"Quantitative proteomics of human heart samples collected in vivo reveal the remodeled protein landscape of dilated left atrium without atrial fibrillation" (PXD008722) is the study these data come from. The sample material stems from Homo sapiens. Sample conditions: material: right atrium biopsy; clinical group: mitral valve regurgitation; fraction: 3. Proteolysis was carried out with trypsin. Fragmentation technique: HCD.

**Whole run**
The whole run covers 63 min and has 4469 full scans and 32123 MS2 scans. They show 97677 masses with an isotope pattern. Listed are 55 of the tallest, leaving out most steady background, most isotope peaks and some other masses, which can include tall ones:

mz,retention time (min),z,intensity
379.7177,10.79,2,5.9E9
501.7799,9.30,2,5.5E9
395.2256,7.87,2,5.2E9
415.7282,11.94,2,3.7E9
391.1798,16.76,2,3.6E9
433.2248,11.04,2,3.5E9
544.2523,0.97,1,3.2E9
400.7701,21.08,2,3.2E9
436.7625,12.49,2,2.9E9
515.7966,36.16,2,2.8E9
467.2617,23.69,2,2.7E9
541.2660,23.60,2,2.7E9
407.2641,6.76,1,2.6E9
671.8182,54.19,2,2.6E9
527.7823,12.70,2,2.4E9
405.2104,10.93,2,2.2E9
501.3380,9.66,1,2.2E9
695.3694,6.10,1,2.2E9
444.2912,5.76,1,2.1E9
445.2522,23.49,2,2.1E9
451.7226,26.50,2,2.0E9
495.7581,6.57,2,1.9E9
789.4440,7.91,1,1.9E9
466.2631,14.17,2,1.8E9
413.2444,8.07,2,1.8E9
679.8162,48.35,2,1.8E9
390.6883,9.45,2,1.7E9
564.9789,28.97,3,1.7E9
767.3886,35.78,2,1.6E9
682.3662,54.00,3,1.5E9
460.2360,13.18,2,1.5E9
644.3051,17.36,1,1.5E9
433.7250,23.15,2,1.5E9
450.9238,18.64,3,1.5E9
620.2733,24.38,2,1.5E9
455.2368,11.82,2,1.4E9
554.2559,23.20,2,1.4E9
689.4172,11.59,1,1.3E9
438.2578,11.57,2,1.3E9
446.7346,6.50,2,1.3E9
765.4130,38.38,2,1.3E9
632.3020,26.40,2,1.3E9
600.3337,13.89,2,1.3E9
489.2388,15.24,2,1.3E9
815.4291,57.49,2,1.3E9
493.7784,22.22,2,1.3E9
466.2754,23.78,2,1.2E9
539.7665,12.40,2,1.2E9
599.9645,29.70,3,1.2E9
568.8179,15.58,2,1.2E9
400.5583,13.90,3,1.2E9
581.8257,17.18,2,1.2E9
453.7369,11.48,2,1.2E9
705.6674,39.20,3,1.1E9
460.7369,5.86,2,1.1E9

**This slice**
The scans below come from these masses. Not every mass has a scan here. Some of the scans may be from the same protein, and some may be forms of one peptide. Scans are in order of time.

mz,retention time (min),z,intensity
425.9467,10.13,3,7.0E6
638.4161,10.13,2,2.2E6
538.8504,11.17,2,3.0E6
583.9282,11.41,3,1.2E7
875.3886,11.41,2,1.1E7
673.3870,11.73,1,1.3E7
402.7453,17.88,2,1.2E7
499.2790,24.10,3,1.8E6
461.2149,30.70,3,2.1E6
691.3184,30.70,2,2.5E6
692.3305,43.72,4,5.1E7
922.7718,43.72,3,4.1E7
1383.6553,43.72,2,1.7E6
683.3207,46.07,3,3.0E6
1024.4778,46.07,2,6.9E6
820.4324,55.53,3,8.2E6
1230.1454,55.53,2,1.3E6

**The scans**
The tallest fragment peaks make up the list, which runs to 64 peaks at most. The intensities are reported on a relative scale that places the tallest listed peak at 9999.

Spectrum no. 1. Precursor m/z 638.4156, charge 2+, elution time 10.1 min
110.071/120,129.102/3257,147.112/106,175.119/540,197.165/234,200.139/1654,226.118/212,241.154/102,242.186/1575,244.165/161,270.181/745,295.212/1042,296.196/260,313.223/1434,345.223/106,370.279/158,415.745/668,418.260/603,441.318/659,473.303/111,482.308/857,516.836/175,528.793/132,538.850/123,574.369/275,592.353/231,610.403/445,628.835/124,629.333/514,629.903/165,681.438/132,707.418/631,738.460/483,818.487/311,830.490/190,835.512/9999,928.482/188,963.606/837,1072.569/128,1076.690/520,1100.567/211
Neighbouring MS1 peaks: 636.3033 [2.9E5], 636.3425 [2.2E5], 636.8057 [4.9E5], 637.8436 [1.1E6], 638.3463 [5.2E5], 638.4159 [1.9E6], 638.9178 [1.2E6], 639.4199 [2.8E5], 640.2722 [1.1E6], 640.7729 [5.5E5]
Peptide: AKLKPGAPLRPK
Confidence: near certain, 99%
Protein: Filamin-A (FLNA, P21333)
Annotated peaks: y8 (835.51) | y1-H2O (129.10) | b2 (200.14) | internal KL (242.19) | b3 (313.22) | b3-H2O (295.21) | y9(2+) (482.31) | y9 (963.61) | b4 (441.32) | y8(2+) (418.26) | y10 (1076.69) | y7 (738.46) | y5 (610.40) | y8-NH3 (818.49) | b3-NH3 (296.20) | internal PGAPLR (592.35) | internal PGA (226.12) | b10(2+) (516.84) | precursor-NH3(2+) (629.90) | y2 (244.17) | internal KLK (370.28) | y6 (681.44) | y10(2+) (538.85) | y1 (147.11)

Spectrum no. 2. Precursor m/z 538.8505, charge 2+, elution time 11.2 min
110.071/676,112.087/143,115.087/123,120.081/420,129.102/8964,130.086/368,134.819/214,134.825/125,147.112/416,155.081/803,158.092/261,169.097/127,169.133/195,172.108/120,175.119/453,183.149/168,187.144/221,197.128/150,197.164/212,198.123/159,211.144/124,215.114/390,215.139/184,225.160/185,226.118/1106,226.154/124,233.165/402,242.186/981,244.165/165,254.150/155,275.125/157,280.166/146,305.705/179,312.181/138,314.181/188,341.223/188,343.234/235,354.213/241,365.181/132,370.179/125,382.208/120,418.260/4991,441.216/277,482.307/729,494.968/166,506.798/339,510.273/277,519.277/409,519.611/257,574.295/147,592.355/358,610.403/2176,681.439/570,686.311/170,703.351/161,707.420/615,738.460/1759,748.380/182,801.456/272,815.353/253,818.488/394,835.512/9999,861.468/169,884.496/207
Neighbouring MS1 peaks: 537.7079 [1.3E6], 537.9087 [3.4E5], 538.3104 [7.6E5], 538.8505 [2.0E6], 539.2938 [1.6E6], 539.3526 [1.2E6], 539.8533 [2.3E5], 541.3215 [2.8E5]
Against scan 1, the neutral mass is about 199.13 Da lighter. Shared peaks include scan 1's y1, y2, y5, y6, y7, y8, y8(2+) and y9(2+). Moved by the same mass: that scan's b4 to 242.19 (b2 here).
Peptide: LKPGAPLRPK
Confidence: near certain, 99%
Protein: Filamin-A (FLNA, P21333)
Annotated peaks: y8 (835.51) | y1-H2O (129.10) | y8(2+) (418.26) | y5 (610.40) | y7 (738.46) | internal PGA (226.12) | b2 (242.19) | internal PG (155.08) | y9(2+) (482.31) | y6 (681.44) | y1 (147.11) | y8-NH3 (818.49) | y1-NH3 (130.09) | internal PGAPLR (592.36) | internal KPGA (354.21) | y6(2+) (341.22) | b2-NH3 (225.16) | y5(2+) (305.71) | internal PL-CO (183.15) | y2 (244.17) | immonium R-NH3 (112.09) | internal AP (169.10) | internal PL (211.14) | y2-H2O (226.15)

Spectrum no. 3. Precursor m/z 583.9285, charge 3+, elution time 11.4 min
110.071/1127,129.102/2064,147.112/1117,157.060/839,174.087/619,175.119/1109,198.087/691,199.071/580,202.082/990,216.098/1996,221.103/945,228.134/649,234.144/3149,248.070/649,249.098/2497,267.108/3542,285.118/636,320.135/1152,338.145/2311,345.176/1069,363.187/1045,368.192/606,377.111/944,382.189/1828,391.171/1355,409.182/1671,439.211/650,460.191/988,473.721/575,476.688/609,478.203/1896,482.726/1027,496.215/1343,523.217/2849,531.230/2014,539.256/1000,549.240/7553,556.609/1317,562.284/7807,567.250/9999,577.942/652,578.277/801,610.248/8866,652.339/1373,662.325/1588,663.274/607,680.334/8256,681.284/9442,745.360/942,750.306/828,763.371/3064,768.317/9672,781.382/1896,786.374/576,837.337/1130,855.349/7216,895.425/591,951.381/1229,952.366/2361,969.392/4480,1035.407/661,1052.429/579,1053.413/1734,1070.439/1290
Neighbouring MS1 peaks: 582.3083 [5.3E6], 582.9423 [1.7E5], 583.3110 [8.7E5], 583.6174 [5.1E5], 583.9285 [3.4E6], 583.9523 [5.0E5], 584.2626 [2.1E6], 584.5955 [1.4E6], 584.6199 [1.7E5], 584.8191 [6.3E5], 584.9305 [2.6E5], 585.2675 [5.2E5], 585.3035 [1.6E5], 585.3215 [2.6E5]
Peptide: EHAASALTNSSASC(+57.02)ESK
Confidence: near certain, 99%
Protein: F-box only protein 40 (FBXO40, Q9UH90)
Annotated peaks: b6 (567.25) | y7 (768.32) | y6 (681.28) | y5 (610.25) | b7 (680.33) | b6-H2O (549.24) | y8 (855.35) | y9 (969.39) | b2 (267.11) | y2 (234.14) | b8-H2O (763.37) | y4 (523.22) | b2-H2O (249.10) | y9-NH3 (952.37) | b3 (338.15) | y1-H2O (129.10) | internal TN (216.10) | b5-H2O (478.20) | b8 (781.38) | b8-H2O(2+) (382.19) | y10-NH3 (1053.41) | b4 (409.18) | b7-H2O (662.33) | a7 (652.34) | b4-H2O (391.17) | b5 (496.22) | y10 (1070.44) | y9-H2O (951.38) | b3-H2O (320.14) | y8-H2O (837.34) | immonium H (110.07) | y1 (147.11) | y3-H2O (345.18) | y3 (363.19) | b10-H2O(2+) (482.73) | a6 (539.26) | internal NS (202.08) | internal SC(+57.02)E (377.11) | y7-H2O (750.31) | internal TN-H2O (198.09) | b9-H2O(2+) (439.21) | internal SC(+57.02) (248.07) | internal NS-CO (174.09) | y9-NH3(2+) (476.69) | y6-H2O (663.27) | b9 (895.43) | y10-H2O (1052.43)

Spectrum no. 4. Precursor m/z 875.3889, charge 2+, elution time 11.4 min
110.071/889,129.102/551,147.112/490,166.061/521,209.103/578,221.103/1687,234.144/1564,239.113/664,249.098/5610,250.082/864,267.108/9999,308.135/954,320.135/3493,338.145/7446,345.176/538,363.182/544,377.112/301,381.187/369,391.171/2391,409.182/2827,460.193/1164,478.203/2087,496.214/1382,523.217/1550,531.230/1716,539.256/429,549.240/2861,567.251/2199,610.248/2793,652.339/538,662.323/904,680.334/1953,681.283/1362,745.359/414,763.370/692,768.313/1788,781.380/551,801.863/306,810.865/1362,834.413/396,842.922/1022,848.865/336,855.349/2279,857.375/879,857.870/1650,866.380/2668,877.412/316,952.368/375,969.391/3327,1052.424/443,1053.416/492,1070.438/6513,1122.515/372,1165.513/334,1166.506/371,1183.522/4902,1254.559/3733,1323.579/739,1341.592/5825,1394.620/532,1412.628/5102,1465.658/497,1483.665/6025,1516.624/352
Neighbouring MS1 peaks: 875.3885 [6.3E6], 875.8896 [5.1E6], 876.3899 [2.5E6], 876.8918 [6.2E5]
Same neutral mass as scan 3, at another charge and at about the same time. Shared peaks include scan 3's y3, y4, y5, y6, y7, y8, y9 and y10.
Peptide: EHAASALTNSSASC(+57.02)ESK
Confidence: near certain, 99%
Protein: F-box only protein 40 (FBXO40, Q9UH90)
Annotated peaks: b2 (267.11) | b3 (338.15) | y10 (1070.44) | y15 (1483.67) | y13 (1341.59) | b2-H2O (249.10) | y14 (1412.63) | y11 (1183.52) | y12 (1254.56) | b3-H2O (320.14) | y9 (969.39) | b6-H2O (549.24) | b4 (409.18) | y5 (610.25) | precursor-H2O(2+) (866.38) | b4-H2O (391.17) | y8 (855.35) | b6 (567.25) | b5-H2O (478.20) | b7 (680.33) | y7 (768.31) | y2 (234.14) | y4 (523.22) | b5 (496.21) | y6 (681.28) | y16(2+) (810.87) | b7-H2O (662.32) | immonium H (110.07) | y13-H2O (1323.58) | b8-H2O (763.37) | a2 (239.11) | internal HA (209.10) | y1-H2O (129.10) | b8 (781.38) | y3 (363.18) | y3-H2O (345.18) | a7 (652.34) | y14-H2O (1394.62) | y15-H2O (1465.66) | y10-NH3 (1053.42) | y1 (147.11) | y10-H2O (1052.42) | a6 (539.26) | y9-NH3 (952.37) | b12-H2O (1122.52) | y11-NH3 (1166.51) | a4 (381.19) | b15 (1516.62) | y11-H2O (1165.51) | b9-H2O (877.41) | y16-H2O(2+) (801.86) | internal SC(+57.02)E (377.11)

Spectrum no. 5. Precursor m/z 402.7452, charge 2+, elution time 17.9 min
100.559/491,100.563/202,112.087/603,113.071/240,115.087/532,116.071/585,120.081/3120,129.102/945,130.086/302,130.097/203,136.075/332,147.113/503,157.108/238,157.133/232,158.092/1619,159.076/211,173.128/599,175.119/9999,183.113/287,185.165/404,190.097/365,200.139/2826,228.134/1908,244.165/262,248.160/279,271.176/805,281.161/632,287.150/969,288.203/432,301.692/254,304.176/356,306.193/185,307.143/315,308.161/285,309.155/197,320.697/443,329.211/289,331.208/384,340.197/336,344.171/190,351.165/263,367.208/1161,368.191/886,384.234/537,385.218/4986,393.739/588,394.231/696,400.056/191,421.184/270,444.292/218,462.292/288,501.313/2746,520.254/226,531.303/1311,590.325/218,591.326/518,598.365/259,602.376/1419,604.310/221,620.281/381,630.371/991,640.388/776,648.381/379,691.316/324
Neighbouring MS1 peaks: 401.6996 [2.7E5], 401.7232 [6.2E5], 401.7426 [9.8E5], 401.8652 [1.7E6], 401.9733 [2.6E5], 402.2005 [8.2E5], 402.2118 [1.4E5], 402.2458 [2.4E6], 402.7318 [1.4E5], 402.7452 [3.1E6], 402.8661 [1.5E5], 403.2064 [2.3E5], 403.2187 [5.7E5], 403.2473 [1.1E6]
Peptide: FRGLGVR
Confidence: near certain, 99%
Protein: Xaa-Pro aminopeptidase 3 (XPNPEP3, Q9NQH7)
Annotated peaks: y1 (175.12) | immonium F (120.08) | y5 (501.31) | internal GLG (228.13) | y1-NH3 (158.09) | a6 (602.38) | b5 (531.30) | b6 (630.37) | b2-NH3 (287.15) | y6-NH3 (640.39) | precursor-NH3(2+) (394.23) | immonium R-NH3 (112.09) | precursor-H2O(2+) (393.74) | internal RGLG (384.23) | y6-NH3(2+) (320.70) | y3 (331.21) | b2 (304.18) | y6(2+) (329.21) | y1-H2O (157.11) | y4 (444.29) | b3-NH3 (344.17)

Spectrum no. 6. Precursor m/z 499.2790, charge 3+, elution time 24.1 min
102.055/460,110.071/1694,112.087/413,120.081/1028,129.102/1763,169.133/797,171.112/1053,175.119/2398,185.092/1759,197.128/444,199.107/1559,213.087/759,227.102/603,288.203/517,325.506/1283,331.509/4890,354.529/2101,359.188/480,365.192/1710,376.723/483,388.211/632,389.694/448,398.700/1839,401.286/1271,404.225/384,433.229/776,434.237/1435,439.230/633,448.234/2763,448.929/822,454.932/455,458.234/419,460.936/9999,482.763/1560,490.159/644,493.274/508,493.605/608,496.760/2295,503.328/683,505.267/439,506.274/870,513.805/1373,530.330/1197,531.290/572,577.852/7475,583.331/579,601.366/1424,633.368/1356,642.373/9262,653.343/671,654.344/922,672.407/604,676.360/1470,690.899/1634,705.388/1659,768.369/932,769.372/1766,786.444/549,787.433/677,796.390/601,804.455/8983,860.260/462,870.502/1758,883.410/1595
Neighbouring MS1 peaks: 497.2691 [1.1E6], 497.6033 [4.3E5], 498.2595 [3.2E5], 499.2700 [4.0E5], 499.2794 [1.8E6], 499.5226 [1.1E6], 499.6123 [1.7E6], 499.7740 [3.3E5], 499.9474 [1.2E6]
Peptide: DPEKRPTAAELLR
Confidence: near certain, 99%
Protein: Serine/threonine-protein kinase OSR1 (OXSR1, O95747)
Annotated peaks: y12(3+) (460.94) | y11(2+) (642.37) | y10(2+) (577.85) | b8(2+) (448.23) | y1 (175.12) | a2 (185.09) | y8 (870.50) | y12(2+) (690.90) | y5 (601.37) | y9(2+) (513.81) | y11-H2O(2+) (633.37) | y3 (401.29) | y4 (530.33) | b2 (213.09) | b8-H2O(2+) (439.23) | precursor-NH3(3+) (493.61) | y6 (672.41) | b4-NH3(2+) (227.10) | y2 (288.20) | precursor-H2O(3+) (493.27) | immonium E (102.06) | immonium R-NH3 (112.09)

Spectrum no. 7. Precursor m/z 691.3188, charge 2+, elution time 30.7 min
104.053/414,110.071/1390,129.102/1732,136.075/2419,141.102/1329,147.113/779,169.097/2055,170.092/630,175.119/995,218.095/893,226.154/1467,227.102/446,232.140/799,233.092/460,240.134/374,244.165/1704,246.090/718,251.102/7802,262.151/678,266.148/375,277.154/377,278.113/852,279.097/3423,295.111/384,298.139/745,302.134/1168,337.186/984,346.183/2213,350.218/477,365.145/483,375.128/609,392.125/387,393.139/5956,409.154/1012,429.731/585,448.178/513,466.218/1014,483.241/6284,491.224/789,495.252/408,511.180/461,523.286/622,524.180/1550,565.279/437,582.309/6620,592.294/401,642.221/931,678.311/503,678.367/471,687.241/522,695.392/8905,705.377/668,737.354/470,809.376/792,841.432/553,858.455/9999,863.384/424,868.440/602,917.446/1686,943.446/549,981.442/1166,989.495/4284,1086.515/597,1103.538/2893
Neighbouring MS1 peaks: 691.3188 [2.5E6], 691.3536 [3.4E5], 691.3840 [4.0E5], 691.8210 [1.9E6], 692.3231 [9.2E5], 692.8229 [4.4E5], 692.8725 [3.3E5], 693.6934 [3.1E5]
Peptide: DYNMYLVHNGR
Confidence: near certain, 99%
Protein: F-box only protein 40 (FBXO40, Q9UH90)
Annotated peaks: y7 (858.46) | y6 (695.39) | a2 (251.10) | y5 (582.31) | y4 (483.24) | b3 (393.14) | y8 (989.50) | b2 (279.10) | y9 (1103.54) | immonium Y (136.08) | y3 (346.18) | b4 (524.18) | immonium H (110.07) | y4-NH3 (466.22) | internal YNM (409.15) | y1 (175.12) | internal NM-CO (218.10) | internal YN (278.11) | y2 (232.14) | internal NM (246.09) | b3-H2O (375.13) | y9-NH3 (1086.52) | y7(2+) (429.73) | y7-NH3 (841.43) | b5 (687.24) | a3 (365.15) | internal LVH (350.22) | y6-NH3 (678.37) | y5-NH3 (565.28) | immonium M (104.05) | y8(2+) (495.25) | internal MY (295.11) | internal YL (277.15)

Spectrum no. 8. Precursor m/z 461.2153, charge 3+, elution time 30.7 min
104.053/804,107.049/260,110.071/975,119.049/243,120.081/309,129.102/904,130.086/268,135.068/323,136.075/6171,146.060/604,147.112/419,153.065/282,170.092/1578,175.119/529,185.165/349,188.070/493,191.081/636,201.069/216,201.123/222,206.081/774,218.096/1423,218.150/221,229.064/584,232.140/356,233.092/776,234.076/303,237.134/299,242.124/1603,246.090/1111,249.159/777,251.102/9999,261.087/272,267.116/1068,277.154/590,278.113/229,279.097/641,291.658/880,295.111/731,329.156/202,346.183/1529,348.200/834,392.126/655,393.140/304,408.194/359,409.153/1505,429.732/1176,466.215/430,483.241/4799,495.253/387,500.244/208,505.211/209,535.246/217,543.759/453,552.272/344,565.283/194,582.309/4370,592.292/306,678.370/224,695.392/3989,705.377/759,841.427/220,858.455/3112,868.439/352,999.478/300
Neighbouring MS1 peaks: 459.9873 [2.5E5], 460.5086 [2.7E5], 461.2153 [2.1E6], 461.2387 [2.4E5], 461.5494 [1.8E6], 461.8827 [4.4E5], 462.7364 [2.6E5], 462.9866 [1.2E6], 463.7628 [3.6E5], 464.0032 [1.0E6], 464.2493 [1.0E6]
Same neutral mass as scan 7, in a different charge state and at about the same time. The peaks in common include scan 7's y2, y3, y4, y5, y6, y7, y7(2+) and y8(2+).
Peptide: DYNMYLVHNGR
Confidence: near certain, 99%
Protein: F-box only protein 40 (FBXO40, Q9UH90)
Annotated peaks: a2 (251.10) | immonium Y (136.08) | y4 (483.24) | y5 (582.31) | y6 (695.39) | y7 (858.46) | y4(2+) (242.12) | y3 (346.18) | internal YNM (409.15) | internal NM-CO (218.10) | y7(2+) (429.73) | internal NM (246.09) | internal MY-CO (267.12) | immonium H (110.07) | y5(2+) (291.66) | y6(2+) (348.20) | immonium M (104.05) | internal YL-CO (249.16) | internal MY (295.11) | b2 (279.10) | internal YL (277.15) | y1 (175.12) | y9-NH3(2+) (543.76) | y4-NH3 (466.22) | y8(2+) (495.25) | internal MYL (408.19) | y2 (232.14) | y9(2+) (552.27) | b3 (393.14) | internal VH (237.13) | b2-H2O (261.09) | internal YN (278.11) | y6-NH3 (678.37) | y7-NH3 (841.43) | y3-NH3 (329.16) | y5-NH3 (565.28)

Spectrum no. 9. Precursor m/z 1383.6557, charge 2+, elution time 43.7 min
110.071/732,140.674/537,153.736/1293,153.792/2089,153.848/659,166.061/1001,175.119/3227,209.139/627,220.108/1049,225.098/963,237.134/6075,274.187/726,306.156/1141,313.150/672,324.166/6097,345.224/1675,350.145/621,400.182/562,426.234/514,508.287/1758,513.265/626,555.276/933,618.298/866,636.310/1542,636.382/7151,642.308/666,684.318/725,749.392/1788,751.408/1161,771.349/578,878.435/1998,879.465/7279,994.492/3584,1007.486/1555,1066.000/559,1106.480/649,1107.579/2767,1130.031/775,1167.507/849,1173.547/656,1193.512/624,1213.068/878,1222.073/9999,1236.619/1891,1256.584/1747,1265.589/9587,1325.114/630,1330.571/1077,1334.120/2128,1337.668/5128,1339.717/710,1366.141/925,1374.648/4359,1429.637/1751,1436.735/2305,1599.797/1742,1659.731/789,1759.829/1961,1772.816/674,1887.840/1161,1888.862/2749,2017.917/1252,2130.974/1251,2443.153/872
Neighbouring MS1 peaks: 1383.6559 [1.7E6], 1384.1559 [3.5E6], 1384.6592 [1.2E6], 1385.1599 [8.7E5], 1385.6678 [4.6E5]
Peptide: VHSPSGALEEC(+57.02)YVTEIDQDKYAVR
Confidence: near certain, 99%
Protein: Filamin-A (FLNA, P21333)
Annotated peaks: y21(2+) (1222.07) | y22(2+) (1265.59) | y7 (879.47) | y5 (636.38) | b3 (324.17) | b2 (237.13) | y11 (1337.67) | precursor-H2O(2+) (1374.65) | y8 (994.49) | y1 (175.12) | y9 (1107.58) | y15 (1888.86) | y12 (1436.74) | y23(2+) (1334.12) | b9 (878.44) | y14 (1759.83) | y10 (1236.62) | b8 (749.39) | y4 (508.29) | b13 (1429.64) | y22-H2O(2+) (1256.58) | y13 (1599.80) | y3 (345.22) | b10 (1007.49) | b7 (636.31) | y16 (2017.92) | y6 (751.41) | b17 (1887.84) | b3-H2O (306.16) | b12 (1330.57) | internal HS (225.10) | internal PSGALE (555.28) | y21-H2O(2+) (1213.07) | y21 (2443.15) | b7-H2O (618.30) | b11 (1167.51) | b15 (1659.73) | immonium H (110.07) | y2 (274.19) | b16 (1772.82) | internal PSGA (313.15) | y20(2+) (1173.55) | y23-H2O(2+) (1325.11) | a2 (209.14) | y17(2+) (1066.00) | internal PSGAL (426.23)

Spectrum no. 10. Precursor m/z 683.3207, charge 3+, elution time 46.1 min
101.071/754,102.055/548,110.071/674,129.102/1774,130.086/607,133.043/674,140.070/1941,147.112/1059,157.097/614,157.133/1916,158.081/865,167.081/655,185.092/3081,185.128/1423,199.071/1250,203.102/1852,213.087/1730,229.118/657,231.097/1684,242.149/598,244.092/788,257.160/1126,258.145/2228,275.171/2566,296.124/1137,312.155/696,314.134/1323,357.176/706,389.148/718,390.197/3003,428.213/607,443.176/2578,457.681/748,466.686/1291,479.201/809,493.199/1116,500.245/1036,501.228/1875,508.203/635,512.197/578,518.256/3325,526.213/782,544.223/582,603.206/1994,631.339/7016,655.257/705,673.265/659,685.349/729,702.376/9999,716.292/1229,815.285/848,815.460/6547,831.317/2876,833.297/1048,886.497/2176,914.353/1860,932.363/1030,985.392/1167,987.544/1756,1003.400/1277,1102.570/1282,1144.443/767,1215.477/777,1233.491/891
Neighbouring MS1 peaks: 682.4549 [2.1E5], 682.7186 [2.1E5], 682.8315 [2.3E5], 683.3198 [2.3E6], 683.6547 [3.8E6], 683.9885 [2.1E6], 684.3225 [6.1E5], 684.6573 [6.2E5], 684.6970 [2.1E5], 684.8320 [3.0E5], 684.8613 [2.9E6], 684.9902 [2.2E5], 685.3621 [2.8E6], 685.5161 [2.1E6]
Peptide: ETPSEEC(+57.02)LDTALALQDQK
Confidence: near certain, 99%
Protein: F-box only protein 40 (FBXO40, Q9UH90)
Annotated peaks: y6 (702.38) | y5 (631.34) | y7 (815.46) | y4 (518.26) | internal PS (185.09) | y3 (390.20) | internal PSEE (443.18) | y2 (275.17) | y2-NH3 (258.15) | y8 (886.50) | internal PSEEC(+57.02) (603.21) | internal AL-CO (157.13) | y4-NH3 (501.23) | a2 (203.10) | y1-H2O (129.10) | y9 (987.54) | b2-H2O (213.09) | b2 (231.10) | internal AL (185.13) | internal PSE (314.13) | y10 (1102.57) | internal PSEEC(+57.02)L (716.29) | internal PSE-H2O (296.12) | y2-H2O (257.16) | y1 (147.11) | b7 (833.30) | y4-H2O (500.25) | b11 (1233.49) | b7-H2O (815.29) | internal QD (244.09) | b5-H2O (526.21) | b11-H2O (1215.48) | b10-H2O (1144.44) | immonium Q (101.07) | y6-NH3 (685.35) | internal C(+57.02)LD (389.15) | internal LQD (357.18) | b6-H2O (655.26) | immonium C(cam) (133.04) | b6 (673.27) | internal LD (229.12) | internal PS-H2O (167.08) | internal PS-CO (157.10) | y1-NH3 (130.09) | internal ALQD (428.21) | internal LQ (242.15) | b5 (544.22) | a1 (102.06)

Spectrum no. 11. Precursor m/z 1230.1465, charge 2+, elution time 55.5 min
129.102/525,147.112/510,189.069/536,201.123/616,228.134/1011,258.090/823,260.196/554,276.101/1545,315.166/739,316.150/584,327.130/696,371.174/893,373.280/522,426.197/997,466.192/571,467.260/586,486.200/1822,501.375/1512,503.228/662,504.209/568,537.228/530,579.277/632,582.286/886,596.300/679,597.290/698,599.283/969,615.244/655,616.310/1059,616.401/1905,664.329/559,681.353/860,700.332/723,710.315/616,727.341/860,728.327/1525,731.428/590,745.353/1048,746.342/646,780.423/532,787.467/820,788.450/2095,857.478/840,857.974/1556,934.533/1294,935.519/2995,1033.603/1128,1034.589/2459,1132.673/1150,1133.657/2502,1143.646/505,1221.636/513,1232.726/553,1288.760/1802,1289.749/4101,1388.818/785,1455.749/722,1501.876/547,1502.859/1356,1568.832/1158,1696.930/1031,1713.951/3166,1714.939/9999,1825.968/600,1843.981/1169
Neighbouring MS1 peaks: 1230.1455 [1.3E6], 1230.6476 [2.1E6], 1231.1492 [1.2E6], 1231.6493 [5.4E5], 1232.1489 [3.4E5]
Peptide: GMSLNLEPDNVGVVVFGN(+0.98)DKLIK
Confidence: near certain, 99%
Protein: ATP synthase F(1) complex subunit alpha, mitochondrial (ATP5F1A, P25705)
Annotated peaks: y16 (1714.94) | y12 (1289.75) | y8 (935.52) | y10 (1133.66) | y9 (1034.59) | y7 (788.45) | y5 (616.40) | b5-NH3 (486.20) | y16(2+) (857.97) | b3 (276.10) | b7-NH3 (728.33) | y4 (501.38) | y14 (1502.86) | y17 (1843.98) | b6 (616.31) | b7 (745.35) | y16-H2O (1696.93) | internal LN (228.13) | internal PDNV (426.20) | b6-NH3 (599.28) | b4-H2O (371.17) | internal PDNVGV (582.29) | b7-H2O (727.34) | b3-H2O (258.09) | y13 (1388.82) | internal SLN (315.17) | internal PDN (327.13) | b5 (503.23) | internal SL (201.12) | y17-H2O (1825.97) | y6 (731.43) | y2 (260.20) | y11 (1232.73) | b2 (189.07) | y1-H2O (129.10) | y3 (373.28) | precursor-NH3(2+) (1221.64) | y1 (147.11)

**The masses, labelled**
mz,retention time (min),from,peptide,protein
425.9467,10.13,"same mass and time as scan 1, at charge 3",AKLKPGAPLRPK,FLNA
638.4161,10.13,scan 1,AKLKPGAPLRPK,FLNA
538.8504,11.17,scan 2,LKPGAPLRPK,FLNA
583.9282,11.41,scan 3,EHAASALTNSSASC(+57.02)ESK,FBXO40
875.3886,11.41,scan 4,EHAASALTNSSASC(+57.02)ESK,FBXO40
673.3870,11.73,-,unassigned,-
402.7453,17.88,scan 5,FRGLGVR,XPNPEP3
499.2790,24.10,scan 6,DPEKRPTAAELLR,OXSR1
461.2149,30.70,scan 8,DYNMYLVHNGR,FBXO40
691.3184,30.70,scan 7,DYNMYLVHNGR,FBXO40
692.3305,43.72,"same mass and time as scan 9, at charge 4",VHSPSGALEEC(+57.02)YVTEIDQDKYAVR,FLNA
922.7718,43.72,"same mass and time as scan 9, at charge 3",VHSPSGALEEC(+57.02)YVTEIDQDKYAVR,FLNA
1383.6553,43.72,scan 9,VHSPSGALEEC(+57.02)YVTEIDQDKYAVR,FLNA
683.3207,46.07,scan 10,ETPSEEC(+57.02)LDTALALQDQK,FBXO40
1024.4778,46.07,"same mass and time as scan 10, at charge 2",ETPSEEC(+57.02)LDTALALQDQK,FBXO40
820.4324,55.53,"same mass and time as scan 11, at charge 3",GMSLNLEPDNVGVVVFGN(+0.98)DKLIK,ATP5F1A
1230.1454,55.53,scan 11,GMSLNLEPDNVGVVVFGN(+0.98)DKLIK,ATP5F1A

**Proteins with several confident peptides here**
- Scans 1, 2 and 9: 3 peptides of Filamin-A (FLNA, P21333). These scans cover residues 267-278 and 2368-2391 of its 2647 residues.
- Scans 3, 4, 7, 8 and 10: 3 peptides of F-box only protein 40 (FBXO40, Q9UH90). These scans cover residues 118-135, 225-241 and 306-316 of its 709 residues.